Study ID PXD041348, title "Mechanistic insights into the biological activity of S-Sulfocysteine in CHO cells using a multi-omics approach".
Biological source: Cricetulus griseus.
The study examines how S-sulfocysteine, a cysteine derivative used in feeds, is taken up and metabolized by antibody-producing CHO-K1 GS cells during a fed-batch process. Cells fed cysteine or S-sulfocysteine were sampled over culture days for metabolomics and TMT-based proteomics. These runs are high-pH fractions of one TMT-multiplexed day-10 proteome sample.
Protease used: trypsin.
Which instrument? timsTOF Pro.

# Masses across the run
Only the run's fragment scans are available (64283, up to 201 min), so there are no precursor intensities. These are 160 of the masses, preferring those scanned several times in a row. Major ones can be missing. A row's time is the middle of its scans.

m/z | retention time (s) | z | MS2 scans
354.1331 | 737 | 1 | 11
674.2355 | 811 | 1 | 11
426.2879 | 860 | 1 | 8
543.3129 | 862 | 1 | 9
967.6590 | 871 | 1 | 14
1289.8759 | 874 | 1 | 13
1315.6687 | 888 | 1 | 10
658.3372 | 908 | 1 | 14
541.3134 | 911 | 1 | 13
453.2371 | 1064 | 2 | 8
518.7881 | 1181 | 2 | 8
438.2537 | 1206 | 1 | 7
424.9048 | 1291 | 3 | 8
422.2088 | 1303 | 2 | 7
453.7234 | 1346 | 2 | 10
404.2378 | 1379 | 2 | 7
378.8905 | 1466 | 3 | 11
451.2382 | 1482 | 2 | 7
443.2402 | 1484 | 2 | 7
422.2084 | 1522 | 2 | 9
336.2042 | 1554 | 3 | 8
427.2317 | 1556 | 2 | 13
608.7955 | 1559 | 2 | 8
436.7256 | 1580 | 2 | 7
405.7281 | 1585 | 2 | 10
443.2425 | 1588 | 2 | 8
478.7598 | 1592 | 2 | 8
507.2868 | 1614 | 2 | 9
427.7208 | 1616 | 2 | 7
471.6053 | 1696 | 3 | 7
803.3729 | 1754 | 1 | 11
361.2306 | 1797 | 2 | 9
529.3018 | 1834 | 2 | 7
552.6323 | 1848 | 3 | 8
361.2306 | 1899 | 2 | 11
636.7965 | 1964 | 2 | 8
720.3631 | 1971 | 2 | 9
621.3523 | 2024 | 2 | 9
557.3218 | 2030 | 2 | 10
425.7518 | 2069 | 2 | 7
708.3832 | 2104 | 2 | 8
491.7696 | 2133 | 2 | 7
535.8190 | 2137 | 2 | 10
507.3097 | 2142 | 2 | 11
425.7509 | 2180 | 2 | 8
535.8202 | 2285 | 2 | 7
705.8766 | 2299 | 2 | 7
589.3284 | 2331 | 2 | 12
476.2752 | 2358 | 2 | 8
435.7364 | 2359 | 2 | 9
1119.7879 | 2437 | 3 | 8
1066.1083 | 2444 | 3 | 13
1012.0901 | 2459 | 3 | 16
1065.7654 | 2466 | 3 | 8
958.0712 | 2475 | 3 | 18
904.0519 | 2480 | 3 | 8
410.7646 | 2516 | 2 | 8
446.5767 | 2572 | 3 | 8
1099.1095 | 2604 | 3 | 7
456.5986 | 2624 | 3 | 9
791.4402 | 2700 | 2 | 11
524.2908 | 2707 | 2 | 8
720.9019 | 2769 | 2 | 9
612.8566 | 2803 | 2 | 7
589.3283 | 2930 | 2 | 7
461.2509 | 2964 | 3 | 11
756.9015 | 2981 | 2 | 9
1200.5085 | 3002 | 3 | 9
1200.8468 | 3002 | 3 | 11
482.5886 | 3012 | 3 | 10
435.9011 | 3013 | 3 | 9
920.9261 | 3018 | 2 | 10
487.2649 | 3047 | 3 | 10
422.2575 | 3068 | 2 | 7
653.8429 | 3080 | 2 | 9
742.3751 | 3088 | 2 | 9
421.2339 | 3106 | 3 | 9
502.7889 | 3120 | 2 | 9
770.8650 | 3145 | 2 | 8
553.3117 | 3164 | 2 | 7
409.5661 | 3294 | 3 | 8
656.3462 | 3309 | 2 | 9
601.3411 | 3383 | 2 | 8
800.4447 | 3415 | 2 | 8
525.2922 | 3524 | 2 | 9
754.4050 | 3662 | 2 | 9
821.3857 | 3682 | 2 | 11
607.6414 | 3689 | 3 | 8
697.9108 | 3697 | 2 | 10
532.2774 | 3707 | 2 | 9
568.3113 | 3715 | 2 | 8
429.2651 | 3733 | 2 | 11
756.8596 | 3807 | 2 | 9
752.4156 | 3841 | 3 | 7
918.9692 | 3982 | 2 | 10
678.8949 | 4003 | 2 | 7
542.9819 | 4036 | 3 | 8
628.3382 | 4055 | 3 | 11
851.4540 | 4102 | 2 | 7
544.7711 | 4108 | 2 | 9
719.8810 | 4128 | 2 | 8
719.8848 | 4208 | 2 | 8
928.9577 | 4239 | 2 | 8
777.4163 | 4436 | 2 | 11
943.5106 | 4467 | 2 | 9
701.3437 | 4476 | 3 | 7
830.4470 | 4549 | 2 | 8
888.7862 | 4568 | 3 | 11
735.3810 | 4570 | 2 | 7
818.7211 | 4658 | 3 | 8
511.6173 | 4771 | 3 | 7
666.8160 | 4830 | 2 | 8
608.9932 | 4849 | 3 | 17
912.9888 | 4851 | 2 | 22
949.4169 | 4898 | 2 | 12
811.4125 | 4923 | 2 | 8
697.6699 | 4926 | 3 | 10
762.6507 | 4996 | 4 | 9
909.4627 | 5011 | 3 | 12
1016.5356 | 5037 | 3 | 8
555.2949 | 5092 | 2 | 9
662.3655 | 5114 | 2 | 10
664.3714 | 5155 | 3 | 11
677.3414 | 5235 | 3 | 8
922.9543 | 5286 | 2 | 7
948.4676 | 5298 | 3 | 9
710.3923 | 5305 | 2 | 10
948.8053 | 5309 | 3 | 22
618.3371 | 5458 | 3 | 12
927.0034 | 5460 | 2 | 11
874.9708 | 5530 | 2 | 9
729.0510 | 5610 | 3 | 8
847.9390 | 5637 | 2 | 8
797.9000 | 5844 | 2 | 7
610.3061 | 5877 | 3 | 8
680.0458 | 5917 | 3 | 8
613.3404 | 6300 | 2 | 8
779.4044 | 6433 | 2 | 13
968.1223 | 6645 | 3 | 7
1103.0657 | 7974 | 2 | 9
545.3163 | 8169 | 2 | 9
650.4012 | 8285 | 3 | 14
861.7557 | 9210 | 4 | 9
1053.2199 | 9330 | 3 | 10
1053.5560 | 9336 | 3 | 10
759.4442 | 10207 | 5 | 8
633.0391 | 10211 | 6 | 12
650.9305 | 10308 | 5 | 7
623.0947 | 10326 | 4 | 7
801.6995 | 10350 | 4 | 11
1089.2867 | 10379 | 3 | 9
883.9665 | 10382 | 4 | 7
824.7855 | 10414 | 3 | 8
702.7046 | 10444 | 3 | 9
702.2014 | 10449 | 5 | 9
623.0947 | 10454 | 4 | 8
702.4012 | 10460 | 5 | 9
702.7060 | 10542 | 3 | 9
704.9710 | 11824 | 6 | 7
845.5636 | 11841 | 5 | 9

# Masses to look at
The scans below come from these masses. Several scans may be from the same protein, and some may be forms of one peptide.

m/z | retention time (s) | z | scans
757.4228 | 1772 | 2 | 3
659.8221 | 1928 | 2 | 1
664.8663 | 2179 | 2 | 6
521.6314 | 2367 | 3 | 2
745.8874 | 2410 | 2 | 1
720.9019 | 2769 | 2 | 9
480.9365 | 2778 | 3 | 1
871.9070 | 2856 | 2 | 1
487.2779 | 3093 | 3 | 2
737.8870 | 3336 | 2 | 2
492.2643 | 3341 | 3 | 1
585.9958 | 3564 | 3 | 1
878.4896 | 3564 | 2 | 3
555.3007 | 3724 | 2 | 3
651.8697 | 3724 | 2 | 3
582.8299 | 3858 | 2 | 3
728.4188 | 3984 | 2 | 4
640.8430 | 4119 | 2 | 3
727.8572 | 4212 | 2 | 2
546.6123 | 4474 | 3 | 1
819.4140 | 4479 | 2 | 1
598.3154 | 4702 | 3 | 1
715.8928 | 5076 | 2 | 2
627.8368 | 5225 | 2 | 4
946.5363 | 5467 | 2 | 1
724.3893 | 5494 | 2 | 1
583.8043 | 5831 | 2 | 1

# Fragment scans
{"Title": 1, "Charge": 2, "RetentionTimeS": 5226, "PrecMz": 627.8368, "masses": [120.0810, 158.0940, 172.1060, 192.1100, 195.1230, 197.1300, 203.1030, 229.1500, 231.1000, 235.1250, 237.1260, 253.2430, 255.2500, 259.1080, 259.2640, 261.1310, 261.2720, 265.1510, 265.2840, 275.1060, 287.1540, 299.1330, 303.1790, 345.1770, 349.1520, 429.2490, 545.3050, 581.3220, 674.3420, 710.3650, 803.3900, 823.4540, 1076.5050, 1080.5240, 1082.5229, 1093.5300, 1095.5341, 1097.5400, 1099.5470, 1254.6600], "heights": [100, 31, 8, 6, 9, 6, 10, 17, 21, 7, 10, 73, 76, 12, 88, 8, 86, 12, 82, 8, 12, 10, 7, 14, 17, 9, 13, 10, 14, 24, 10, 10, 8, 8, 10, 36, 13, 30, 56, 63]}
Sequence: (+304.21)-FEELEAGR
Reliability: 99%
Not ruled out: none in contention
Source protein: Galactokinase (I79_014328, G3HTU8)
Peak identities: [(303.1790, "y3"), (545.3050, "y5"), (674.3420, "y6"), (803.3900, "y7"), (581.3220, "b2"), (710.3650, "b3"), (823.4540, "b4"), (158.0940, "y1-NH3"), (1254.6600, "p"), (120.0810, "imm F")]

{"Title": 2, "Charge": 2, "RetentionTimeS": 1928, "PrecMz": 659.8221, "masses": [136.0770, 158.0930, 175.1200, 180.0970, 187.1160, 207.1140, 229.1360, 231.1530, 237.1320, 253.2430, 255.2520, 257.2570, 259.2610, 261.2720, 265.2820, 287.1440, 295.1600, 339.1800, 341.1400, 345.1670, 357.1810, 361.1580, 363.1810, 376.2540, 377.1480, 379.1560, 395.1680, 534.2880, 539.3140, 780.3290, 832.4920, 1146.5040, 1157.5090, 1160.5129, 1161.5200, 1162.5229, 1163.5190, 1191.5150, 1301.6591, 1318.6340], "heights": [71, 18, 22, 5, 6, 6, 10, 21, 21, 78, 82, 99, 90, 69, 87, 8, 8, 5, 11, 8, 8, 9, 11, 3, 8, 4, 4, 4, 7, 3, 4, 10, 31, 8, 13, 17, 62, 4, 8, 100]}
Sequence: (+304.21)-AYC(+57.02)TQSER
Reliability: 90%
Not ruled out: none in contention
Source protein: GDH/6PGL endoplasmic bifunctional protein (H6pd, A0A9J7JB88)
Peak identities: [(175.1200, "y1"), (780.3290, "y6"), (376.2540, "b1"), (539.3140, "b2"), (158.0930, "y1-NH3"), (1318.6340, "p"), (136.0770, "imm Y")]

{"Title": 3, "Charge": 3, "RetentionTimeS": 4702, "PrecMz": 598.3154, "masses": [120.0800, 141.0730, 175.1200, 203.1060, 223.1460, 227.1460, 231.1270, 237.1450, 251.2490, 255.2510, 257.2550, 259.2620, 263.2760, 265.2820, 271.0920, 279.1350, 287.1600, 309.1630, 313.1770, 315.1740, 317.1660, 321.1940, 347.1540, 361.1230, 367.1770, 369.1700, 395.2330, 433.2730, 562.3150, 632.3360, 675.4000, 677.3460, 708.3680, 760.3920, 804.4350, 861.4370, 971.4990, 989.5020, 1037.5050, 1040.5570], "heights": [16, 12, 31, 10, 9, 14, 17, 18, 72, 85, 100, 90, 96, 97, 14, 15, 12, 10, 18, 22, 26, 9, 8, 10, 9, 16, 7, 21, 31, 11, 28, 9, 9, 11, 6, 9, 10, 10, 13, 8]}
Sequence: (+304.21)-QELEQTQNELTR
Reliability: 99%
Not ruled out: none in contention
Source protein: Kinesin-like protein (Kif3b, G3HE94)
Peak identities: [(175.1200, "y1"), (632.3360, "y5"), (760.3920, "y6"), (861.4370, "y7"), (989.5020, "y8"), (433.2730, "b1"), (562.3150, "b2"), (675.4000, "b3"), (804.4350, "b4"), (971.4990, "y8-H2O")]

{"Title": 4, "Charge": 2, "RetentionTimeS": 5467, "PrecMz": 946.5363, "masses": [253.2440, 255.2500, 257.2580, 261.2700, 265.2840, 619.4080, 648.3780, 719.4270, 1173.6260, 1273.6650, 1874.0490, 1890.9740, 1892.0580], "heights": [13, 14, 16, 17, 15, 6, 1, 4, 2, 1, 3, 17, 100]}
Sequence: (+304.21)-ELTAPDENVPAK(+304.21)
Reliability: 90%
Not ruled out: none in contention
Source protein: DNA topoisomerase 1 (TOP1, Q07050)
Peak identities: [(619.4080, "y3"), (1173.6260, "y8"), (648.3780, "b3"), (719.4270, "b4"), (1273.6650, "b9"), (1892.0580, "p")]

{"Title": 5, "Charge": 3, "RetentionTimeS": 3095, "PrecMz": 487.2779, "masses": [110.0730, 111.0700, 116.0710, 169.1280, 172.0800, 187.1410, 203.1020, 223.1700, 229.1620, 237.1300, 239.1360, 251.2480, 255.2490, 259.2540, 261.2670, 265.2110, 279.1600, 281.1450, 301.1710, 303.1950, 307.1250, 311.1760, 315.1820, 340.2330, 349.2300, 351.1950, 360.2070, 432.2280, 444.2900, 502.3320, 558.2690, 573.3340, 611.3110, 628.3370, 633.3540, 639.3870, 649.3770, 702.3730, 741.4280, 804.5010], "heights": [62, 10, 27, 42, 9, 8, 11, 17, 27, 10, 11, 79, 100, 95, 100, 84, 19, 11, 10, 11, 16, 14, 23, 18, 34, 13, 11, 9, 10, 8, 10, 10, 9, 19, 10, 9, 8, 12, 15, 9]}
Sequence: (+304.21)-REELPVEQR
Reliability: 90%
Not ruled out: none in contention
Source protein: Alpha-ketoglutarate-dependent dioxygenase FTO (Fto, A0A9J7JG17)
Peak identities: [(432.2280, "y3"), (628.3370, "y5"), (741.4280, "y6"), (360.2070, "b3++"), (611.3110, "y5-NH3"), (573.3340, "b2-NH3"), (702.3730, "b3-NH3"), (351.1950, "b3-H2O++")]

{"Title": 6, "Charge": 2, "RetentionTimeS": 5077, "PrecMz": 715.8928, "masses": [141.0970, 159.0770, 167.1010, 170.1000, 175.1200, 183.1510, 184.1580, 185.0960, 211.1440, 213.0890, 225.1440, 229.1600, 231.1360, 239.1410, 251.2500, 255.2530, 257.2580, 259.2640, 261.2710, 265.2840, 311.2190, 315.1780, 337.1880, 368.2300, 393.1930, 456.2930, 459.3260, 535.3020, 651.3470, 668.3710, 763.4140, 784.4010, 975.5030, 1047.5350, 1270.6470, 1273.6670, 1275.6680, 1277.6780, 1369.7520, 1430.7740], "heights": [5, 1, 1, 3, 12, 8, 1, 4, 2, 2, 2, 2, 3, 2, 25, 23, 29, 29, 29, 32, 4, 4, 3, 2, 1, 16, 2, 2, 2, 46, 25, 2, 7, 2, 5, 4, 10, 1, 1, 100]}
Sequence: (+304.21)-TELDPDAPIR
Reliability: 65%
Not ruled out: other, probability 35%
Source protein: Nuclear pore complex protein (Nup107, G3GY25), if the peptide is right
Peak identities: [(175.1200, "y1"), (456.2930, "y4"), (668.3710, "y6"), (535.3020, "b2"), (763.4140, "b4"), (975.5030, "b6"), (368.2300, "y3-NH3"), (651.3470, "y6-NH3"), (1430.7740, "p")]

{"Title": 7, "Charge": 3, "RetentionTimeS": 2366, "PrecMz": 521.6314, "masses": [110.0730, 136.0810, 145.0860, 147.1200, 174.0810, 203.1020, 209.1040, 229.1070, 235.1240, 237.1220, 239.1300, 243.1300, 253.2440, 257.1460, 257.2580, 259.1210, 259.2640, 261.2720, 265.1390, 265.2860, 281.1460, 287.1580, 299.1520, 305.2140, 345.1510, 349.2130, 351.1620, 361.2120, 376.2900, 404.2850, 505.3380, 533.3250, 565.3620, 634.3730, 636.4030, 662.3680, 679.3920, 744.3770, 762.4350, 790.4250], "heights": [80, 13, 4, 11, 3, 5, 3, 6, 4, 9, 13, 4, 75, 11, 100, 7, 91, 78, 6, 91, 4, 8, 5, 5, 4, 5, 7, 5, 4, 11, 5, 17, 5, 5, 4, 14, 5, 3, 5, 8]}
Sequence: (+304.21)-VEEQHANK(+304.21)
Reliability: 99%
Not ruled out: none in contention
Source protein: Acyl-coenzyme A thioesterase 13 (Acot13, G3HDW4)
Peak identities: [(565.3620, "y2"), (636.4030, "y3"), (404.2850, "b1"), (533.3250, "b2"), (662.3680, "b3"), (790.4250, "b4"), (376.2900, "a1"), (634.3730, "a3"), (762.4350, "a4"), (110.0730, "imm H"), (305.2140, "whole tag")]

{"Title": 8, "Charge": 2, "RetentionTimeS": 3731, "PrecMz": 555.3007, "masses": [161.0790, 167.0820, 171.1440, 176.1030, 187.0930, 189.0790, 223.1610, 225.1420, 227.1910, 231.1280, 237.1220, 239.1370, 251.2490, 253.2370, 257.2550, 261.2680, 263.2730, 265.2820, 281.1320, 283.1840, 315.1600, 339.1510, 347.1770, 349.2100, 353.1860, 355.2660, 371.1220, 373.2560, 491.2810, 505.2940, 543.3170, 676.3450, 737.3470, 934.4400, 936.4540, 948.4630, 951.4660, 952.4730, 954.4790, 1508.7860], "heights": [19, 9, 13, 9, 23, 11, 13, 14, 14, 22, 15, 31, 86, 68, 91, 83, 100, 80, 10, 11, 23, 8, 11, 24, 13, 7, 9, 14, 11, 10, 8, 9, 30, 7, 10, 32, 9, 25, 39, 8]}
Sequence: (+304.21)-EGMDVVR
Reliability: 30%
Not ruled out: other, probability 70%
Source protein: Peptidyl-prolyl cis-trans isomerase (Ppib, G3H533), if the peptide is right
Peak identities: [(373.2560, "y3"), (676.3450, "y6"), (491.2810, "b2"), (737.3470, "b4")]

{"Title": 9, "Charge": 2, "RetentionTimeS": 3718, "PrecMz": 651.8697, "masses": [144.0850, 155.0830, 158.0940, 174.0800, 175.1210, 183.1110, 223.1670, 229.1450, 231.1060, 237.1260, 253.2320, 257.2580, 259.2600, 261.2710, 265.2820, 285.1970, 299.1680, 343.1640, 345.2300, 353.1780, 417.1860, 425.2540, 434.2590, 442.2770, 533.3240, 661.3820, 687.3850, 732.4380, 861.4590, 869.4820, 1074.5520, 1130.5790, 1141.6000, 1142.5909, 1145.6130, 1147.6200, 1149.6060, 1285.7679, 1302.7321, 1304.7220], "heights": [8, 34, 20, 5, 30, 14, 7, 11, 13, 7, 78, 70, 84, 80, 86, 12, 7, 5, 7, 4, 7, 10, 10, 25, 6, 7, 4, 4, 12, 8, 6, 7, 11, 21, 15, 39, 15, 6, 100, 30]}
Sequence: (+304.21)-EVQAEPGLR
Reliability: 90%
Not ruled out: none in contention
Source protein: GDH/6PGL endoplasmic bifunctional protein (H6pd, A0A9J7JB88)
Peak identities: [(175.1210, "y1"), (345.2300, "y3"), (442.2770, "y4"), (869.4820, "y8"), (434.2590, "b1"), (533.3240, "b2"), (661.3820, "b3"), (861.4590, "b5"), (158.0940, "y1-NH3"), (425.2540, "y4-NH3"), (1302.7321, "p")]

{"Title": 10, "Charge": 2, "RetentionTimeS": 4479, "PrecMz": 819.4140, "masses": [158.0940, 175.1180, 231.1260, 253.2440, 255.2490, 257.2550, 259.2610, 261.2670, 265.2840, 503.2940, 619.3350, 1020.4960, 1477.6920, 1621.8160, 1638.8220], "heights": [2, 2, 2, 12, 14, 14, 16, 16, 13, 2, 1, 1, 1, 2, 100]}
Sequence: (+304.21)-AQDIQC(+57.02)DLQSR
Reliability: 90%
Not ruled out: none in contention
Source protein: NudC domain-containing protein 2 (Nudcd2, A0A061HZY1)
Peak identities: [(175.1180, "y1"), (503.2940, "y4"), (619.3350, "b3"), (1020.4960, "b6"), (158.0940, "y1-NH3")]

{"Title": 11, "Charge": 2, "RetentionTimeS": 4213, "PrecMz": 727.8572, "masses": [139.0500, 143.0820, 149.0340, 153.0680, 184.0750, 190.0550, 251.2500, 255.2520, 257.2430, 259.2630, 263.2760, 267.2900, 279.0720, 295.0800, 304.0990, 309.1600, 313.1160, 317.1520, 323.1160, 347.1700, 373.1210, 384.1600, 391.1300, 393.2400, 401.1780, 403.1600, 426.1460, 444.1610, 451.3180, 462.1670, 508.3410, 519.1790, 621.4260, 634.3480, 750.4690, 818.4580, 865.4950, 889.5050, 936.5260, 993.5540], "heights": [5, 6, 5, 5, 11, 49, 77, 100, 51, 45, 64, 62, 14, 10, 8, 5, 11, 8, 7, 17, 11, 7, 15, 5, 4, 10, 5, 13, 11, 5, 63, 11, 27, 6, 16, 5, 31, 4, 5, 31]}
Sequence: (+42.01)-M(+15.99)NSAGADEIGK(+304.21)
Reliability: 99%
Not ruled out: none in contention
Source protein: DAZ-associated protein 1 (H671_5g15033, A0A061HYL3)
Peak identities: [(451.3180, "y1"), (508.3410, "y2"), (621.4260, "y3"), (750.4690, "y4"), (865.4950, "y5"), (936.5260, "y6"), (993.5540, "y7"), (190.0550, "b1"), (304.0990, "b2"), (391.1300, "b3"), (462.1670, "b4"), (519.1790, "b5"), (373.1210, "b3-H2O"), (444.1610, "b4-H2O")]

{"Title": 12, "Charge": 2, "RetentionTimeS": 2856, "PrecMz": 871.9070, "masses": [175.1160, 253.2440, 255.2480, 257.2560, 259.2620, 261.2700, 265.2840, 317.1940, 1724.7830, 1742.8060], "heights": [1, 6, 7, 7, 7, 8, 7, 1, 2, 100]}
Sequence: (+304.21)-DSVTC(+57.02)PTC(+57.02)QGTGR
Reliability: 60%
Not ruled out: other, probability 40%
Source protein: Transmembrane protein 106B (Tmem106b, G3GW36), if the peptide is right
Peak identities: [(175.1160, "y1"), (1742.8060, "p")]

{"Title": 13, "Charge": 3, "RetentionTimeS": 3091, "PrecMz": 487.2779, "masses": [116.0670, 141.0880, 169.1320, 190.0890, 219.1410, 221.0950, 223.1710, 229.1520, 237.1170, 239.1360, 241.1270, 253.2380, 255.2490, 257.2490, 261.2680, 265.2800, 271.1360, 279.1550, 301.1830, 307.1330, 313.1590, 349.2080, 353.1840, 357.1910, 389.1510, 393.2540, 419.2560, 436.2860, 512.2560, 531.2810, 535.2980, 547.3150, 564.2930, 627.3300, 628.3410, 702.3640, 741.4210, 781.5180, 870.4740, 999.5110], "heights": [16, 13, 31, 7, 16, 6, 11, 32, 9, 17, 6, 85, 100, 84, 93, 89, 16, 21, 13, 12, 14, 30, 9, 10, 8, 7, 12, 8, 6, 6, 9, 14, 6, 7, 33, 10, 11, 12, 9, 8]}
Sequence: (+304.21)-REELPVEQR
Reliability: 90%
Not ruled out: none in contention
Source protein: Alpha-ketoglutarate-dependent dioxygenase FTO (Fto, A0A9J7JG17)
Peak identities: [(531.2810, "y4"), (628.3410, "y5"), (741.4210, "y6"), (870.4740, "y7"), (999.5110, "y8"), (702.3640, "b3-NH3")]

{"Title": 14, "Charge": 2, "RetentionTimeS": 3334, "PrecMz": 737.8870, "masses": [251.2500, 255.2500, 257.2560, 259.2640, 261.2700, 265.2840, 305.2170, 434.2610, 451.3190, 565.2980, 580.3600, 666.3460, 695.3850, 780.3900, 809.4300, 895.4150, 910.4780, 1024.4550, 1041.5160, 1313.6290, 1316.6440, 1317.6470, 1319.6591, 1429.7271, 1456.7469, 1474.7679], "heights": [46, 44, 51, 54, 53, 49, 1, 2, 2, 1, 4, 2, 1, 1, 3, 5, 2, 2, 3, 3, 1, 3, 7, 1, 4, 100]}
Sequence: (+304.21)-EMTNDEK(+304.21)
Reliability: 90%
Not ruled out: none in contention
Source protein: DNA topoisomerase 1 (TOP1, Q07050)
Peak identities: [(451.3190, "y1"), (580.3600, "y2"), (695.3850, "y3"), (809.4300, "y4"), (910.4780, "y5"), (1041.5160, "y6"), (434.2610, "b1"), (565.2980, "b2"), (666.3460, "b3"), (780.3900, "b4"), (895.4150, "b5"), (1024.4550, "b6"), (1474.7679, "p")]

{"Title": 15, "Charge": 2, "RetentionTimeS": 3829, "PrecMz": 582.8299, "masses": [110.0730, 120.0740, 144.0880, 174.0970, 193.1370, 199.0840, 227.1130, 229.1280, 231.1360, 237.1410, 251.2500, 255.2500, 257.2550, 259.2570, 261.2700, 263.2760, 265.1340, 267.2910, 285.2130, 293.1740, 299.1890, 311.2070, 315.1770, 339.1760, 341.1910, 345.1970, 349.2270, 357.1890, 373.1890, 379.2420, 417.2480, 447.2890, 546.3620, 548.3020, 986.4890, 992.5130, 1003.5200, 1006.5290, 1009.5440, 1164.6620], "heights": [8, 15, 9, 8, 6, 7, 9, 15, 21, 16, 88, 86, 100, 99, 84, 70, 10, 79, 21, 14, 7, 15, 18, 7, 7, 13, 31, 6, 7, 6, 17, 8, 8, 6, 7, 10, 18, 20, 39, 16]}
Sequence: (+304.21)-AAVSDELR
Reliability: 90%
Not ruled out: none in contention
Source protein: FERM domain-containing protein 4A isoform 1 (H671_3g11303, A0A061I5R6)
Peak identities: [(417.2480, "y3"), (447.2890, "b2"), (546.3620, "b3"), (1164.6620, "p")]

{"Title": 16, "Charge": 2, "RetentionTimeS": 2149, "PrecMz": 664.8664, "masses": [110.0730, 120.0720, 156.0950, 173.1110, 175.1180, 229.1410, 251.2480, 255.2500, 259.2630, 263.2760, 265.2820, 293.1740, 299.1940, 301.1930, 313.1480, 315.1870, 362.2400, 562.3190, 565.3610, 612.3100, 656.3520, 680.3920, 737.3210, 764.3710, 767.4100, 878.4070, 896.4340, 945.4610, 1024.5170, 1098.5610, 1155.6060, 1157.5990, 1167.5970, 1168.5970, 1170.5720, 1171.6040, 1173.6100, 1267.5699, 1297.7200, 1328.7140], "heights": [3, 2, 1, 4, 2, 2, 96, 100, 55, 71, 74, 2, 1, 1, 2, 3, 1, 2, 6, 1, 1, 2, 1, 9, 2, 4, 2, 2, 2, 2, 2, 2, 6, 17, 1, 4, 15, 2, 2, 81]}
Sequence: (+304.21)-GAESDNK(+304.21)
Reliability: 90%
Not ruled out: none in contention
Source protein: DNA topoisomerase 1 (TOP1, Q07050)
Peak identities: [(565.3610, "y2"), (680.3920, "y3"), (767.4100, "y4"), (362.2400, "b1"), (562.3190, "b3"), (764.3710, "b5"), (878.4070, "b6"), (656.3520, "p-NH3++")]

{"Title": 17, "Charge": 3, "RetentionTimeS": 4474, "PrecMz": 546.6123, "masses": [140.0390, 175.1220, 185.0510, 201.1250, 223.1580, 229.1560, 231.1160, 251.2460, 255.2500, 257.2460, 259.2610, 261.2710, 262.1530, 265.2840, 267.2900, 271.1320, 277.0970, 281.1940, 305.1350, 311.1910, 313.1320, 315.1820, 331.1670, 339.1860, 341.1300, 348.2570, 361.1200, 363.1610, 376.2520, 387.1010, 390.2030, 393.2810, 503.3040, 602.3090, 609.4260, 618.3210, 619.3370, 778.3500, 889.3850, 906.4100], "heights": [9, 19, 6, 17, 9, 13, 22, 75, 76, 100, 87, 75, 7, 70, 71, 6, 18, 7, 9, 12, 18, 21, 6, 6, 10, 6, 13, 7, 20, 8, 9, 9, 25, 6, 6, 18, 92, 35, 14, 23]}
Sequence: (+304.21)-AQDIQC(+57.02)DLQSR
Reliability: 99%
Not ruled out: none in contention
Source protein: NudC domain-containing protein 2 (Nudcd2, A0A061HZY1)
Peak identities: [(175.1220, "y1"), (262.1530, "y2"), (618.3210, "y5"), (778.3500, "y6"), (906.4100, "y7"), (376.2520, "b1"), (619.3370, "b3"), (889.3850, "y7-NH3"), (602.3090, "b3-NH3"), (348.2570, "a1")]

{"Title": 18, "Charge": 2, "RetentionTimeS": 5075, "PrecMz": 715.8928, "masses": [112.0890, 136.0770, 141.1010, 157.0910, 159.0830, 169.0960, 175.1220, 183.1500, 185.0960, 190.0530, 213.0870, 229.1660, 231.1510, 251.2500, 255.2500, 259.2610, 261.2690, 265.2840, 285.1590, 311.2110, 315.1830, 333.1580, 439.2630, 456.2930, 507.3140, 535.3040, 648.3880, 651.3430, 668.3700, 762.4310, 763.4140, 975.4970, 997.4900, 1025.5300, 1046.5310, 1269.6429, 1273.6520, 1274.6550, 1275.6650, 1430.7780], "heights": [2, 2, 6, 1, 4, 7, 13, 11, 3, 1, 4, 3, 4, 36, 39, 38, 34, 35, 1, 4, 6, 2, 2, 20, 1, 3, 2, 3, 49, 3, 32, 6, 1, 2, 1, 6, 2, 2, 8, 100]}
Sequence: (+304.21)-TELDPDAPIR
Reliability: 99%
Not ruled out: none in contention
Source protein: Nuclear pore complex protein (Nup107, G3GY25)
Peak identities: [(456.2930, "y4"), (668.3700, "y6"), (1025.5300, "y9"), (535.3040, "b2"), (648.3880, "b3"), (763.4140, "b4"), (975.4970, "b6"), (1046.5310, "b7"), (439.2630, "y4-NH3"), (651.3430, "y6-NH3"), (507.3140, "a2"), (1430.7780, "p")]

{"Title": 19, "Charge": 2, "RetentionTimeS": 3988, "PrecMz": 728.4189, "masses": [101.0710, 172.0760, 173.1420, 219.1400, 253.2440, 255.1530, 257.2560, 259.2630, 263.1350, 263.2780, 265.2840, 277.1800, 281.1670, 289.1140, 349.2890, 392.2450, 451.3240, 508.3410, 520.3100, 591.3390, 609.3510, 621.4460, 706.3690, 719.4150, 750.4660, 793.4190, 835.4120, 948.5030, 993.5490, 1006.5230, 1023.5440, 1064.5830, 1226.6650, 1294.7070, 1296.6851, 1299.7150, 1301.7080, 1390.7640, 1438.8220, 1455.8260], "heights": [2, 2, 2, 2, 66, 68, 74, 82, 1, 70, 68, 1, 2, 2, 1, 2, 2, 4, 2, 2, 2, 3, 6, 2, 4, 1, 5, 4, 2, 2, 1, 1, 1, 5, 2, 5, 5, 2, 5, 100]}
Against scan 11, this peptide measures about 1.12 Da heavier. Recurring here: scan 11's y1, y2, y4 and y7. Moved by the same mass: that scan's b3 to 392.2450 (b1 here), b5 to 520.3100 (b3 here).
Sequence: (+304.21)-SAGADEIGK(+304.21)
Reliability: 90%
Not ruled out: none in contention
Source protein: DAZ-associated protein 1 (H671_5g15033, A0A061HYL3)
Peak identities: [(451.3240, "y1"), (508.3410, "y2"), (750.4660, "y4"), (993.5490, "y7"), (1064.5830, "y8"), (392.2450, "b1"), (520.3100, "b3"), (591.3390, "b4"), (706.3690, "b5"), (835.4120, "b6"), (948.5030, "b7"), (719.4150, "p-H2O++"), (1455.8260, "p")]

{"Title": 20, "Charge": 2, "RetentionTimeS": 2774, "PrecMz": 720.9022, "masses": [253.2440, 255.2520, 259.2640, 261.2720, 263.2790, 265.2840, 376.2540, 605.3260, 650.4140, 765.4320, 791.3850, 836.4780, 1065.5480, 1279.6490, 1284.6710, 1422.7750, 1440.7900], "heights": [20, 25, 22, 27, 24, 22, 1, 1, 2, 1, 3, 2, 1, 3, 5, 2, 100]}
Sequence: (+304.21)-AGGDADGAAK(+304.21)
Reliability: 90%
Not ruled out: none in contention
Source protein: 60S ribosomal protein L6 (LOC100770677, A0A3L7HPP8)
Peak identities: [(650.4140, "y4"), (836.4780, "y6"), (1065.5480, "y9"), (376.2540, "b1"), (605.3260, "b4"), (791.3850, "b6"), (1440.7900, "p")]

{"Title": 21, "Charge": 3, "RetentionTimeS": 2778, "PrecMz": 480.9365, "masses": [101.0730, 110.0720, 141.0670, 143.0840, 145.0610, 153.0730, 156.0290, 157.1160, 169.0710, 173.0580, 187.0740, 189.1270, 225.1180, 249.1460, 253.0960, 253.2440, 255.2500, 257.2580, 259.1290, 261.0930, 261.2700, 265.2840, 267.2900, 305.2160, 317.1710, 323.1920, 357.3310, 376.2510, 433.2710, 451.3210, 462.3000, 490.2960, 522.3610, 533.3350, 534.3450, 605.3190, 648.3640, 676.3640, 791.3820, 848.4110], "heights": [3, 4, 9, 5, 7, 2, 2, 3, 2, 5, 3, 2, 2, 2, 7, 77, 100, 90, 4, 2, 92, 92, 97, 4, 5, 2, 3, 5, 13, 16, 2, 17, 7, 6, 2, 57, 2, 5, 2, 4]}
The same neutral mass as scan 20, at another charge and at about the same time. Shared peaks include scan 20's b1, b4 and b6.
Sequence: (+304.21)-AGGDADGAAK(+304.21)
Reliability: 99%
Not ruled out: none in contention
Source protein: 60S ribosomal protein L6 (LOC100770677, A0A3L7HPP8)
Peak identities: [(451.3210, "y1"), (522.3610, "y2"), (376.2510, "b1"), (433.2710, "b2"), (490.2960, "b3"), (605.3190, "b4"), (676.3640, "b5"), (791.3820, "b6"), (848.4110, "b7"), (462.3000, "a3"), (648.3640, "a5"), (305.2160, "whole tag")]

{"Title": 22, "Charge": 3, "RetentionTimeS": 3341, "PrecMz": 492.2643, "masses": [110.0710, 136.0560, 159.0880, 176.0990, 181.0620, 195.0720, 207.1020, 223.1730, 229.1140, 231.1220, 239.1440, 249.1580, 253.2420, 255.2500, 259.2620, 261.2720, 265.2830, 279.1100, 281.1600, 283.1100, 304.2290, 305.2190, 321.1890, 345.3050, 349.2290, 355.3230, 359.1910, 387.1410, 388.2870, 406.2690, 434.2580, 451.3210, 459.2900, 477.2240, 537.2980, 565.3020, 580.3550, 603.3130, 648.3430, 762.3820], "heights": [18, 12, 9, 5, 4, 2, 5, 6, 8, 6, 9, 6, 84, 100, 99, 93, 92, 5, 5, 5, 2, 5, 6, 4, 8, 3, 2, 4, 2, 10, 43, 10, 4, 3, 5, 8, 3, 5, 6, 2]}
The same neutral mass as scan 14, at another charge and at about the same time. Recurring here: that scan's b1, b2, y1 and y2.
Sequence: (+304.21)-EMTNDEK(+304.21)
Reliability: 90%
Not ruled out: none in contention
Source protein: DNA topoisomerase 1 (TOP1, Q07050)
Peak identities: [(451.3210, "y1"), (580.3550, "y2"), (434.2580, "b1"), (565.3020, "b2"), (648.3430, "b3-H2O"), (762.3820, "b4-H2O"), (406.2690, "a1"), (537.2980, "a2")]

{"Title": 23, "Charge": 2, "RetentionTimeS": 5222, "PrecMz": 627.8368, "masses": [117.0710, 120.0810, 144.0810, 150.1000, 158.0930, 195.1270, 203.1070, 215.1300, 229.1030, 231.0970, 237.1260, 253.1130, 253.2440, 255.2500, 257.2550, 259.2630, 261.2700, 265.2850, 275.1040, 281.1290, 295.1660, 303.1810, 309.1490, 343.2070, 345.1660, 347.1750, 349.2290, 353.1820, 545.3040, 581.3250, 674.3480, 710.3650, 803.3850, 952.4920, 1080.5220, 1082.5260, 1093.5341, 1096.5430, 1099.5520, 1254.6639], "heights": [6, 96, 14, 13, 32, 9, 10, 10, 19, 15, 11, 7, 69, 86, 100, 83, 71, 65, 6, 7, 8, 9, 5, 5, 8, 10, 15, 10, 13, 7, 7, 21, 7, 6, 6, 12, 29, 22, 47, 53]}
The same precursor as scan 1 and at about the same time. Shared peaks include that scan's b2, b3, y3, y5, y6 and y7.
Sequence: (+304.21)-FEELEAGR
Reliability: 99%
Not ruled out: none in contention
Source protein: Galactokinase (I79_014328, G3HTU8)
Peak identities: [(303.1810, "y3"), (545.3040, "y5"), (674.3480, "y6"), (803.3850, "y7"), (581.3250, "b2"), (710.3650, "b3"), (952.4920, "b5"), (158.0930, "y1-NH3"), (1254.6639, "p"), (120.0810, "imm F")]

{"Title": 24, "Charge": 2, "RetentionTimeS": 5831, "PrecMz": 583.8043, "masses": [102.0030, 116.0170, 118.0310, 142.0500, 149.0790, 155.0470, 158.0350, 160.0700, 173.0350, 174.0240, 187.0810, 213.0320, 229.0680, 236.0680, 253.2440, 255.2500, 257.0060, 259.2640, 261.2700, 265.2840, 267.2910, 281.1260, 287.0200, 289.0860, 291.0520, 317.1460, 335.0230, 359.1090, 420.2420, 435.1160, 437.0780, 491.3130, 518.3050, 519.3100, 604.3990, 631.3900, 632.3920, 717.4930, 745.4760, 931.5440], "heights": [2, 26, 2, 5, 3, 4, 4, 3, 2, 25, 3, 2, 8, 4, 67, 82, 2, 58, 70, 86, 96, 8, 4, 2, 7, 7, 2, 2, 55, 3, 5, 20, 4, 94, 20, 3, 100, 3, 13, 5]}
Sequence: (+304.21)-DVIIADC(+57.02)G
Reliability: 95%
Not ruled out: none in contention
Source protein: Peptidyl-prolyl cis-trans isomerase (Ppib, G3H533)
Peak identities: [(236.0680, "y2"), (420.2420, "b1"), (519.3100, "b2"), (632.3920, "b3"), (745.4760, "b4"), (931.5440, "b6"), (491.3130, "a2"), (604.3990, "a3")]

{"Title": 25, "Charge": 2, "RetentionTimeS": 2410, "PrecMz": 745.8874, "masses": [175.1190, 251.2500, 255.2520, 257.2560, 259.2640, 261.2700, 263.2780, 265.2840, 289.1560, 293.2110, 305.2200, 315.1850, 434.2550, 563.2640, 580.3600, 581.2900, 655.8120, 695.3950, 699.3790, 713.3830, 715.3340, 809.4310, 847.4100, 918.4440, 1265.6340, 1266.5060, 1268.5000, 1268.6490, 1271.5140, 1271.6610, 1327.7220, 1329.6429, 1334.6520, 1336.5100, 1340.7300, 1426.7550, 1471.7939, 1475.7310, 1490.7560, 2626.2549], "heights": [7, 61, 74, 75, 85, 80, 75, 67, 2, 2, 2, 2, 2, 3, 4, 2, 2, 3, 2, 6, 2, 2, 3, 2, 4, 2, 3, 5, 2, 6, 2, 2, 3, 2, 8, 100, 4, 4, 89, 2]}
Against scan 22, this peptide measures about 15.99 Da heavier. Recurring here: that scan's b1 and y2. Moved by the same mass: that scan's b2 to 581.2900.
Sequence: (+304.21)-EM(+15.99)TNDEK(+304.21)
Reliability: 90%
Not ruled out: none in contention
Source protein: DNA topoisomerase 1 (TOP1, Q07050)
Peak identities: [(580.3600, "y2"), (809.4310, "y4"), (434.2550, "b1"), (581.2900, "b2"), (847.4100, "b5-CH4SO"), (1490.7560, "p")]

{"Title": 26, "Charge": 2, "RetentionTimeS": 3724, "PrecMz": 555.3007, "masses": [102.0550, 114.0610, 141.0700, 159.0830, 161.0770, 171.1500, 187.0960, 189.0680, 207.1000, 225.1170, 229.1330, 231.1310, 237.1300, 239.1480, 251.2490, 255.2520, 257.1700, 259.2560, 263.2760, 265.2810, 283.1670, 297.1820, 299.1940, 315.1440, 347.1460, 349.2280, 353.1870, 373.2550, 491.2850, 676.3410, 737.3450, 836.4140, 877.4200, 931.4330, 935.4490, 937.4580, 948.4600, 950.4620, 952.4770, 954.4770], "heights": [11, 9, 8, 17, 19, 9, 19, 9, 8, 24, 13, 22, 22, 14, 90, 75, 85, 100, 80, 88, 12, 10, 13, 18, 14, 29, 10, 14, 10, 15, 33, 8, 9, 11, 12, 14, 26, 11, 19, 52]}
Sequence: (+304.21)-EGMDVVR
Reliability: 75%
Not ruled out: other, probability 25%
Source protein: Peptidyl-prolyl cis-trans isomerase (Ppib, G3H533), if the peptide is right
Peak identities: [(373.2550, "y3"), (676.3410, "y6"), (737.3450, "b4"), (836.4140, "b5"), (102.0550, "imm E")]

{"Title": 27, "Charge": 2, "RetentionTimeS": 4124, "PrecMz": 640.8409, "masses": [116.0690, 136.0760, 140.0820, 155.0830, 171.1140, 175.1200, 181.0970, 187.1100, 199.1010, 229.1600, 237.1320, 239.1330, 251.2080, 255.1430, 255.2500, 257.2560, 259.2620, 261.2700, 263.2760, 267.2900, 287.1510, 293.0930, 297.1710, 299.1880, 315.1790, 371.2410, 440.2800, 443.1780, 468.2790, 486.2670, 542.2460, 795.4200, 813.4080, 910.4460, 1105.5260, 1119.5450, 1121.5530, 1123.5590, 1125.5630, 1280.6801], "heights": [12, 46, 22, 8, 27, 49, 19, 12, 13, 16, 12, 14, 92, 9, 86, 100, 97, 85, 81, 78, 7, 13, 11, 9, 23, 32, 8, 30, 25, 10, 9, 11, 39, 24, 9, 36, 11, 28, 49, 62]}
Sequence: (+304.21)-YPTEDVPR
Reliability: 98%
Not ruled out: none in contention
Source protein: 60S ribosomal protein L6 (LOC100770677, A0A3L7HPP8)
Peak identities: [(175.1200, "y1"), (371.2410, "y3"), (486.2670, "y4"), (813.4080, "y7"), (468.2790, "b1"), (795.4200, "b4"), (910.4460, "b5"), (255.1430, "y2-NH3"), (440.2800, "a1"), (1280.6801, "p"), (136.0760, "imm Y")]

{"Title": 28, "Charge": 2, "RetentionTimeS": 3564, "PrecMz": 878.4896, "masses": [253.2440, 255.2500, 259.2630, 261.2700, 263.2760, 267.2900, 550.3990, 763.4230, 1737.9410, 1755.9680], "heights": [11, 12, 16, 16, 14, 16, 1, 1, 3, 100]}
Sequence: (+304.21)-AASQTQAEDVK(+304.21)
Reliability: 60%
Not ruled out: other, probability 40%
Source protein: Isocitrate dehydrogenase [NAD] subunit, mitochondrial (Idh3b, G3H450), if the peptide is right
Peak identities: [(550.3990, "y2"), (763.4230, "b5"), (1755.9680, "p")]

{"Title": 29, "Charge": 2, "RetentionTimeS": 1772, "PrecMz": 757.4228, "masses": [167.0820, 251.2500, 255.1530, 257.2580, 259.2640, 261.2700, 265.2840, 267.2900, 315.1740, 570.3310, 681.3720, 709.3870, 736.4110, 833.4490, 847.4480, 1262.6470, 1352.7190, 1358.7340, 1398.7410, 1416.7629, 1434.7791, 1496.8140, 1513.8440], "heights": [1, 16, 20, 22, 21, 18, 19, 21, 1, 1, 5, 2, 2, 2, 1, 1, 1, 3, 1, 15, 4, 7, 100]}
Sequence: unassigned

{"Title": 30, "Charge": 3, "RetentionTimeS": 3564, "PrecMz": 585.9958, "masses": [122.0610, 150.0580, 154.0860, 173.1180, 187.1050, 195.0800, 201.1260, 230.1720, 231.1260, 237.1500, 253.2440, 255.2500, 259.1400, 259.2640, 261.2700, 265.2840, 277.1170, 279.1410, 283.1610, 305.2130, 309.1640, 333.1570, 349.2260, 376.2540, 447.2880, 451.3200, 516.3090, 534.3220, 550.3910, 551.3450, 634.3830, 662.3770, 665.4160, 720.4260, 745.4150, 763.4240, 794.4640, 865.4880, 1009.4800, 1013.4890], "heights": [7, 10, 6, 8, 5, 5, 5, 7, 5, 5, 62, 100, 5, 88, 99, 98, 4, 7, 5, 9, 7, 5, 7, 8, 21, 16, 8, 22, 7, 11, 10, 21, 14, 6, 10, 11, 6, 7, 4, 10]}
Sequence: (+304.21)-AASQTQAEDVK(+304.21)
Reliability: 99%
Not ruled out: none in contention
Source protein: Isocitrate dehydrogenase [NAD] subunit, mitochondrial (Idh3b, G3H450)
Peak identities: [(451.3200, "y1"), (550.3910, "y2"), (665.4160, "y3"), (794.4640, "y4"), (865.4880, "y5"), (376.2540, "b1"), (447.2880, "b2"), (534.3220, "b3"), (662.3770, "b4"), (763.4240, "b5"), (516.3090, "b3-H2O"), (745.4150, "b5-H2O"), (634.3830, "a4"), (305.2130, "whole tag")]

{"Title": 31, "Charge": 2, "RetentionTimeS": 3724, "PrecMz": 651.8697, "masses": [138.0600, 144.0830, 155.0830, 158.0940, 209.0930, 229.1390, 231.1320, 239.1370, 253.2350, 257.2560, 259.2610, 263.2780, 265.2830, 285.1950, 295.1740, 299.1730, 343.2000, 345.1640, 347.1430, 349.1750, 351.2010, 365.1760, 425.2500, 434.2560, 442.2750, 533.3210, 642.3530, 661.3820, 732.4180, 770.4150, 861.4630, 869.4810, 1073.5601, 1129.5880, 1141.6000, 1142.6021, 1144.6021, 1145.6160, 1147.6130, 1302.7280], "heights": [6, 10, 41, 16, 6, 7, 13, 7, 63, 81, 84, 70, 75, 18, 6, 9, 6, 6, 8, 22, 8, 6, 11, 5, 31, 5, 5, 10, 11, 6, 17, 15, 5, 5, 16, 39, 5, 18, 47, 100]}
The same precursor as scan 9 and at about the same time. Shared peaks include that scan's b1, b2, b3, b5, y4 and y8.
Sequence: (+304.21)-EVQAEPGLR
Reliability: 90%
Not ruled out: none in contention
Source protein: GDH/6PGL endoplasmic bifunctional protein (H6pd, A0A9J7JB88)
Peak identities: [(442.2750, "y4"), (642.3530, "y6"), (770.4150, "y7"), (869.4810, "y8"), (434.2560, "b1"), (533.3210, "b2"), (661.3820, "b3"), (732.4180, "b4"), (861.4630, "b5"), (158.0940, "y1-NH3"), (425.2500, "y4-NH3"), (1302.7280, "p")]

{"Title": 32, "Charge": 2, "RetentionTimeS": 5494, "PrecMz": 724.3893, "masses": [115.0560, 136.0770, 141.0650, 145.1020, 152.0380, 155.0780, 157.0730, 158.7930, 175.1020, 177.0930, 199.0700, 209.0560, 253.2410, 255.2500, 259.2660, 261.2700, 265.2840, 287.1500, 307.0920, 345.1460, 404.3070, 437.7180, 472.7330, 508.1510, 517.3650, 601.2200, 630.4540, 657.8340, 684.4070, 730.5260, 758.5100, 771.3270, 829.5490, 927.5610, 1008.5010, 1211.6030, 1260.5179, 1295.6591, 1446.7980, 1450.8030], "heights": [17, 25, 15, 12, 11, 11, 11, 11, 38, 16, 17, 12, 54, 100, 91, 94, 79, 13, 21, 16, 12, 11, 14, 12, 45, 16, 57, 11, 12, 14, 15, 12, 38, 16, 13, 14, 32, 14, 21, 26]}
Sequence: (+304.21)-VLIQANQDEN
Reliability: 50%
Not ruled out: other, probability 50%
Source protein: Nuclear pore complex protein (Nup107, G3GY25), if the peptide is right
Peak identities: [(517.3650, "b2"), (630.4540, "b3"), (758.5100, "b4"), (829.5490, "b5"), (601.2200, "y5-H2O")]

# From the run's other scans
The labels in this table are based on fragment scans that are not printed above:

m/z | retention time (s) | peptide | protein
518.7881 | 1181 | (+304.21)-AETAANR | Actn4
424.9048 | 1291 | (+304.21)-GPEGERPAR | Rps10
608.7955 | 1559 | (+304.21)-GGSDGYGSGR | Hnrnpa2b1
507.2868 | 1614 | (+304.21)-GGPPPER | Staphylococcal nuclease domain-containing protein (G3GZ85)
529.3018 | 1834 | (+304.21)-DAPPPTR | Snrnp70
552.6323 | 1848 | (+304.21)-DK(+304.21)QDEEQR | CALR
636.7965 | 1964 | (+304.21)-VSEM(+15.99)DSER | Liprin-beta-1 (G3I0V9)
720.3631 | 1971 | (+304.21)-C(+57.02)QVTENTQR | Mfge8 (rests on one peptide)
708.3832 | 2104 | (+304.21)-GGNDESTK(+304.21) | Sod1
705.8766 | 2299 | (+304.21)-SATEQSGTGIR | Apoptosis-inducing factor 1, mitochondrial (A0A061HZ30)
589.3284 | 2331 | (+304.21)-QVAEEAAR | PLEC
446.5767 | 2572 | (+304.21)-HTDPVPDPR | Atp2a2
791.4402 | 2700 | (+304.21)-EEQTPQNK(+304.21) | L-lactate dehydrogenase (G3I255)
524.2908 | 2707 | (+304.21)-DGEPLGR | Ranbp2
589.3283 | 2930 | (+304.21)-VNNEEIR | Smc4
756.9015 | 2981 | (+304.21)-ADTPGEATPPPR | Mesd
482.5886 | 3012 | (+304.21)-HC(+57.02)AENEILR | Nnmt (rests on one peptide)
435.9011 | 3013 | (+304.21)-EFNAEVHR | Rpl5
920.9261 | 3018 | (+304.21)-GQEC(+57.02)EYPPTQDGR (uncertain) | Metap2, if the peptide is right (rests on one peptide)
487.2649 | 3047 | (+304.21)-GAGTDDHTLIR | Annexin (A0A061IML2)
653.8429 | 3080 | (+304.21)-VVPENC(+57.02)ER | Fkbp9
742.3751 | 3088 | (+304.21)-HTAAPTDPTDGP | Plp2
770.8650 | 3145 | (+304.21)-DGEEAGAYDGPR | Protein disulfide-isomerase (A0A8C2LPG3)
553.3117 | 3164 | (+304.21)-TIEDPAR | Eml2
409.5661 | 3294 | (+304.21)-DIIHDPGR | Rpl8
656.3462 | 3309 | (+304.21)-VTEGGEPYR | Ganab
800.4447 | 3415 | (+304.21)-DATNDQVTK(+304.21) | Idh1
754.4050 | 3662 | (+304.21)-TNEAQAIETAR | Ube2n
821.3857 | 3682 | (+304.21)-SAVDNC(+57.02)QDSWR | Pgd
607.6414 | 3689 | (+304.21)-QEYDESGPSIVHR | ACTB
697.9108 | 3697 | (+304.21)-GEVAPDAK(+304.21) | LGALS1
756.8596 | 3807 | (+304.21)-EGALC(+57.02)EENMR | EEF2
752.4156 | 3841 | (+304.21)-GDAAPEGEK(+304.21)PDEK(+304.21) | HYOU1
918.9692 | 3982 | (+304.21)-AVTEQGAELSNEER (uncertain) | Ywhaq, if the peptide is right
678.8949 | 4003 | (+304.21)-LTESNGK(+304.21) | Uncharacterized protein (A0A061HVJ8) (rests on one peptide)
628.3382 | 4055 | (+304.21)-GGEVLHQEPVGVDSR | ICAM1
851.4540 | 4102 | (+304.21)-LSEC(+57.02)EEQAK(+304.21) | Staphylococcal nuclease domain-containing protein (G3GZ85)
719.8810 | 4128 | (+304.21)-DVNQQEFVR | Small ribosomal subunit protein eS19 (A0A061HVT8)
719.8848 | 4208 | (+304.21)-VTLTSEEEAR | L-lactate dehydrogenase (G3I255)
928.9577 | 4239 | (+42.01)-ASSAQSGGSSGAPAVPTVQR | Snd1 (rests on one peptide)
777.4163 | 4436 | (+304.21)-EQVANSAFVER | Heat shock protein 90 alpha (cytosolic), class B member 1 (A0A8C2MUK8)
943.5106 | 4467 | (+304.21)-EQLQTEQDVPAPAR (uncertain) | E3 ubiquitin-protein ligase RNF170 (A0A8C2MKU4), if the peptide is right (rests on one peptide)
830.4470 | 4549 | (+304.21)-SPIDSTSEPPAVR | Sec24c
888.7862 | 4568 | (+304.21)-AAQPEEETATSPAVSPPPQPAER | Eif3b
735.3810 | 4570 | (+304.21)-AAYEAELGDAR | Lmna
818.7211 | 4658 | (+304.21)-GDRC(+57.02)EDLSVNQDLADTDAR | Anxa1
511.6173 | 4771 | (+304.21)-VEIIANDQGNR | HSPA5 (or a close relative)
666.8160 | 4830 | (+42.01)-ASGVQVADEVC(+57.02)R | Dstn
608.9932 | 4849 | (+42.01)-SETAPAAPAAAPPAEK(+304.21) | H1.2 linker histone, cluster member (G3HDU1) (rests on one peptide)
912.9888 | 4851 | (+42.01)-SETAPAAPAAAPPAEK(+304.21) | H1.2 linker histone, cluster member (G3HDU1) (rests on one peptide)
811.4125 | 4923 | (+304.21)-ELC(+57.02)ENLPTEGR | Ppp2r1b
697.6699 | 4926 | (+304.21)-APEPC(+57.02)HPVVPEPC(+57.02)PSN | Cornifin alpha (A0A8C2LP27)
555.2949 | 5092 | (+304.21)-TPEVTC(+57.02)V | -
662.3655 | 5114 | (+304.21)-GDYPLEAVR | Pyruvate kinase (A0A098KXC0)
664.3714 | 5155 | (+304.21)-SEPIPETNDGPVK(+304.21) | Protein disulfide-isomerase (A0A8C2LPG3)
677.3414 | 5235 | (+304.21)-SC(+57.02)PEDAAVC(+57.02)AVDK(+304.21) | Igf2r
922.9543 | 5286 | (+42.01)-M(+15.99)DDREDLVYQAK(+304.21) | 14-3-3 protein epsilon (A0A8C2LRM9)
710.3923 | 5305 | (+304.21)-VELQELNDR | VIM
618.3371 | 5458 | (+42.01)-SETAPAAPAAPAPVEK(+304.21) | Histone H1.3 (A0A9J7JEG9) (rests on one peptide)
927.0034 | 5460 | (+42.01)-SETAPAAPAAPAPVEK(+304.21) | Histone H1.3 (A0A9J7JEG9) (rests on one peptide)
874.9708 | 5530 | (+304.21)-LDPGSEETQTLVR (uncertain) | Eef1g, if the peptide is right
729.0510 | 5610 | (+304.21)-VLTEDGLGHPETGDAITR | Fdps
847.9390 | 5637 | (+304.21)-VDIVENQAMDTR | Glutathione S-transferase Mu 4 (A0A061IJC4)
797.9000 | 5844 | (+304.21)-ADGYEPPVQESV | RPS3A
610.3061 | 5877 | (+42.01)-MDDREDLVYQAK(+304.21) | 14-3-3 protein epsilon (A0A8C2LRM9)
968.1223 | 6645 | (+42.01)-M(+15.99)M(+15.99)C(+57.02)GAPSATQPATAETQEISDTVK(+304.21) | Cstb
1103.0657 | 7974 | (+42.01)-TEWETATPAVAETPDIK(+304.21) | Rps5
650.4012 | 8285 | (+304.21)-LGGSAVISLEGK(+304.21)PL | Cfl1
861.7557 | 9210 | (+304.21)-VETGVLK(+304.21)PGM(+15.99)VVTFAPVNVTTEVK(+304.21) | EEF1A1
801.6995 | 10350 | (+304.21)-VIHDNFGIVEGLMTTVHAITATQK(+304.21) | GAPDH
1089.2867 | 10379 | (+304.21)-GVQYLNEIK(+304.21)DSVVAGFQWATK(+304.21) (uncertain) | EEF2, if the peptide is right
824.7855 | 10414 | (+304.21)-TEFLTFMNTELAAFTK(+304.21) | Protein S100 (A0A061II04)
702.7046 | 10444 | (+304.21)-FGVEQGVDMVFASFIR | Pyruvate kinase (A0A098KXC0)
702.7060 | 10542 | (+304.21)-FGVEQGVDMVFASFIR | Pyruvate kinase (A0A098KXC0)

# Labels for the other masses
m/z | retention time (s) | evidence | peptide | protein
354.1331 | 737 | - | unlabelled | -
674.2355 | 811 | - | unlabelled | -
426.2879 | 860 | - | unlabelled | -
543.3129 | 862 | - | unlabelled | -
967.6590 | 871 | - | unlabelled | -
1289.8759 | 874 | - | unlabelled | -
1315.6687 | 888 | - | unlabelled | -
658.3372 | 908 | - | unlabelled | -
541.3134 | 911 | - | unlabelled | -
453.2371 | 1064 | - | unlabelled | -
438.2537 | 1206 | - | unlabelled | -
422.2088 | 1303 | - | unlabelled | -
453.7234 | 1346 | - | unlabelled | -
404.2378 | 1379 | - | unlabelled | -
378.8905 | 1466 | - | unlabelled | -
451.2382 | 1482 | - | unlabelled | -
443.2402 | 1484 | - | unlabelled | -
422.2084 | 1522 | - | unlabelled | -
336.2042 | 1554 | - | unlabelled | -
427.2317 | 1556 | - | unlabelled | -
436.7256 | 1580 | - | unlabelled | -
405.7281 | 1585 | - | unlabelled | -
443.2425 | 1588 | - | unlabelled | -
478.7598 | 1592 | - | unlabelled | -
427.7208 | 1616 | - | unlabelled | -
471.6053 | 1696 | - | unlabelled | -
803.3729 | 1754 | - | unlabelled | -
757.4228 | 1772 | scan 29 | unlabelled | -
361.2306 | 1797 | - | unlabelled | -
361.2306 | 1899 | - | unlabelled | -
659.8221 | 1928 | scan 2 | (+304.21)-AYC(+57.02)TQSER | H6pd
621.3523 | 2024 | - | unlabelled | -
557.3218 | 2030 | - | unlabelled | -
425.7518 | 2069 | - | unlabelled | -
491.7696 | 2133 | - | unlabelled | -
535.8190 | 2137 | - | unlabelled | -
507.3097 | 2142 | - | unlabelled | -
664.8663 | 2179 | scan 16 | (+304.21)-GAESDNK(+304.21) | TOP1
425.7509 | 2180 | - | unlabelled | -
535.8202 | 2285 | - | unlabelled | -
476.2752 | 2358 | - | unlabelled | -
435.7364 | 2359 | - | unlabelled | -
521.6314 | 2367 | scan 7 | (+304.21)-VEEQHANK(+304.21) | Acot13
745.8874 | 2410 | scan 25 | (+304.21)-EM(+15.99)TNDEK(+304.21) | TOP1
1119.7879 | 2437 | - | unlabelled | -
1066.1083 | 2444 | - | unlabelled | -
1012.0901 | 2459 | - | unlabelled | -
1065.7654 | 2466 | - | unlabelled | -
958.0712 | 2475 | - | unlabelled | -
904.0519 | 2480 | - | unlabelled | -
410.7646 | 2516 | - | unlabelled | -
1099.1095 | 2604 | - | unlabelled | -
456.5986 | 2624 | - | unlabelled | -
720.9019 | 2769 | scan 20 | (+304.21)-AGGDADGAAK(+304.21) | 60S ribosomal protein L6 (A0A3L7HPP8)
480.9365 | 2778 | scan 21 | (+304.21)-AGGDADGAAK(+304.21) | 60S ribosomal protein L6 (A0A3L7HPP8)
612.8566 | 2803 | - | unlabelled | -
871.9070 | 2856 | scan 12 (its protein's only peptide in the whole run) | (+304.21)-DSVTC(+57.02)PTC(+57.02)QGTGR (uncertain) | Tmem106b, if the peptide is right (rests on one peptide)
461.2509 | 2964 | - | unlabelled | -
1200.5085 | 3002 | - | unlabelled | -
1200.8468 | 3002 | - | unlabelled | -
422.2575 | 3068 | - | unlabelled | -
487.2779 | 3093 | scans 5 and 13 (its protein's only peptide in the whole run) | (+304.21)-REELPVEQR | Fto (rests on one peptide)
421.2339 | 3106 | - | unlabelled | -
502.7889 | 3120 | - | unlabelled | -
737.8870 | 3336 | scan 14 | (+304.21)-EMTNDEK(+304.21) | TOP1
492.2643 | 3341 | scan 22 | (+304.21)-EMTNDEK(+304.21) | TOP1
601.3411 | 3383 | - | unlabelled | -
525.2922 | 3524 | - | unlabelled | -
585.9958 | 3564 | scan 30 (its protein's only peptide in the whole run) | (+304.21)-AASQTQAEDVK(+304.21) | Idh3b (rests on one peptide)
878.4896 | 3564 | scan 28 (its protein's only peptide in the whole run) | (+304.21)-AASQTQAEDVK(+304.21) (uncertain) | Idh3b, if the peptide is right (rests on one peptide)
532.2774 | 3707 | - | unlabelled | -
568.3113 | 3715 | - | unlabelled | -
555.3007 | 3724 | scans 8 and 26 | (+304.21)-EGMDVVR (uncertain) | Ppib, if the peptide is right
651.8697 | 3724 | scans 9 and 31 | (+304.21)-EVQAEPGLR | H6pd
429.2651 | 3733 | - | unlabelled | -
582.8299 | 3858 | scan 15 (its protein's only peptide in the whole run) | (+304.21)-AAVSDELR | FERM domain-containing protein 4A isoform 1 (A0A061I5R6) (rests on one peptide)
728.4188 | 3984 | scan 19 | (+304.21)-SAGADEIGK(+304.21) | DAZ-associated protein 1 (A0A061HYL3)
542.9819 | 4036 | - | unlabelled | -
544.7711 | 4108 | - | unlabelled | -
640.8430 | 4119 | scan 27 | (+304.21)-YPTEDVPR | 60S ribosomal protein L6 (A0A3L7HPP8)
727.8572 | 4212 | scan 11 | (+42.01)-M(+15.99)NSAGADEIGK(+304.21) | DAZ-associated protein 1 (A0A061HYL3)
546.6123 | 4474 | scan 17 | (+304.21)-AQDIQC(+57.02)DLQSR | Nudcd2
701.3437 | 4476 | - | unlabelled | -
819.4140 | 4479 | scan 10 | (+304.21)-AQDIQC(+57.02)DLQSR | Nudcd2
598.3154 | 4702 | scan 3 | (+304.21)-QELEQTQNELTR | Kif3b
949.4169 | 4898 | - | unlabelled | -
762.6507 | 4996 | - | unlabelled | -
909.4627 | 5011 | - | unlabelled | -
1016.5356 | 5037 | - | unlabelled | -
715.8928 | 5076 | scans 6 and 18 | (+304.21)-TELDPDAPIR | Nup107
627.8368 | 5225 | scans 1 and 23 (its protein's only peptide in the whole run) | (+304.21)-FEELEAGR | Galactokinase (G3HTU8) (rests on one peptide)
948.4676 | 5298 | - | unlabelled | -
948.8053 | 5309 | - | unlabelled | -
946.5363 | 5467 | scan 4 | (+304.21)-ELTAPDENVPAK(+304.21) | TOP1
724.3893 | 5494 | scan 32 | (+304.21)-VLIQANQDEN (only a guess) | Nup107, if the peptide is right
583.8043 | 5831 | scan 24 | (+304.21)-DVIIADC(+57.02)G | Ppib
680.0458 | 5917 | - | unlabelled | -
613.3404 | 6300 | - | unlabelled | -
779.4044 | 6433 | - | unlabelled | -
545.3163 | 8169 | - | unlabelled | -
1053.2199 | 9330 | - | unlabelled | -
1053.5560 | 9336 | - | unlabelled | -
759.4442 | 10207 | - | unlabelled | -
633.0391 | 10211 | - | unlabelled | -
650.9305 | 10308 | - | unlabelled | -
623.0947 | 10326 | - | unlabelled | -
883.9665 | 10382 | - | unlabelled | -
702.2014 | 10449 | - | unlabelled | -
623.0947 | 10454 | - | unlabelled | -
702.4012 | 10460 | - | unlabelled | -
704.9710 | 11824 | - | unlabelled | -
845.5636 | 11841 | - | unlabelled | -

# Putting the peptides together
- Scans 2, 9 and 31: 2 peptides of GDH/6PGL endoplasmic bifunctional protein (H6pd, A0A9J7JB88). These scans cover residues 382-389 and 435-443 of its 797 residues.
- Scans 4, 14, 16, 22 and 25: 3 peptides of DNA topoisomerase 1 (TOP1, Q07050). These scans cover residues 187-193, 287-293 and 606-617 of its 767 residues.
- Scans 11 and 19: 2 peptides of DAZ-associated protein 1 (H671_5g15033, A0A061HYL3). These scans cover residues 1-11 of its 425 residues.
- Scans 20, 21 and 27: 2 peptides of 60S ribosomal protein L6 (LOC100770677, A0A3L7HPP8). These scans cover residues 21-30 and 119-126 of its 291 residues.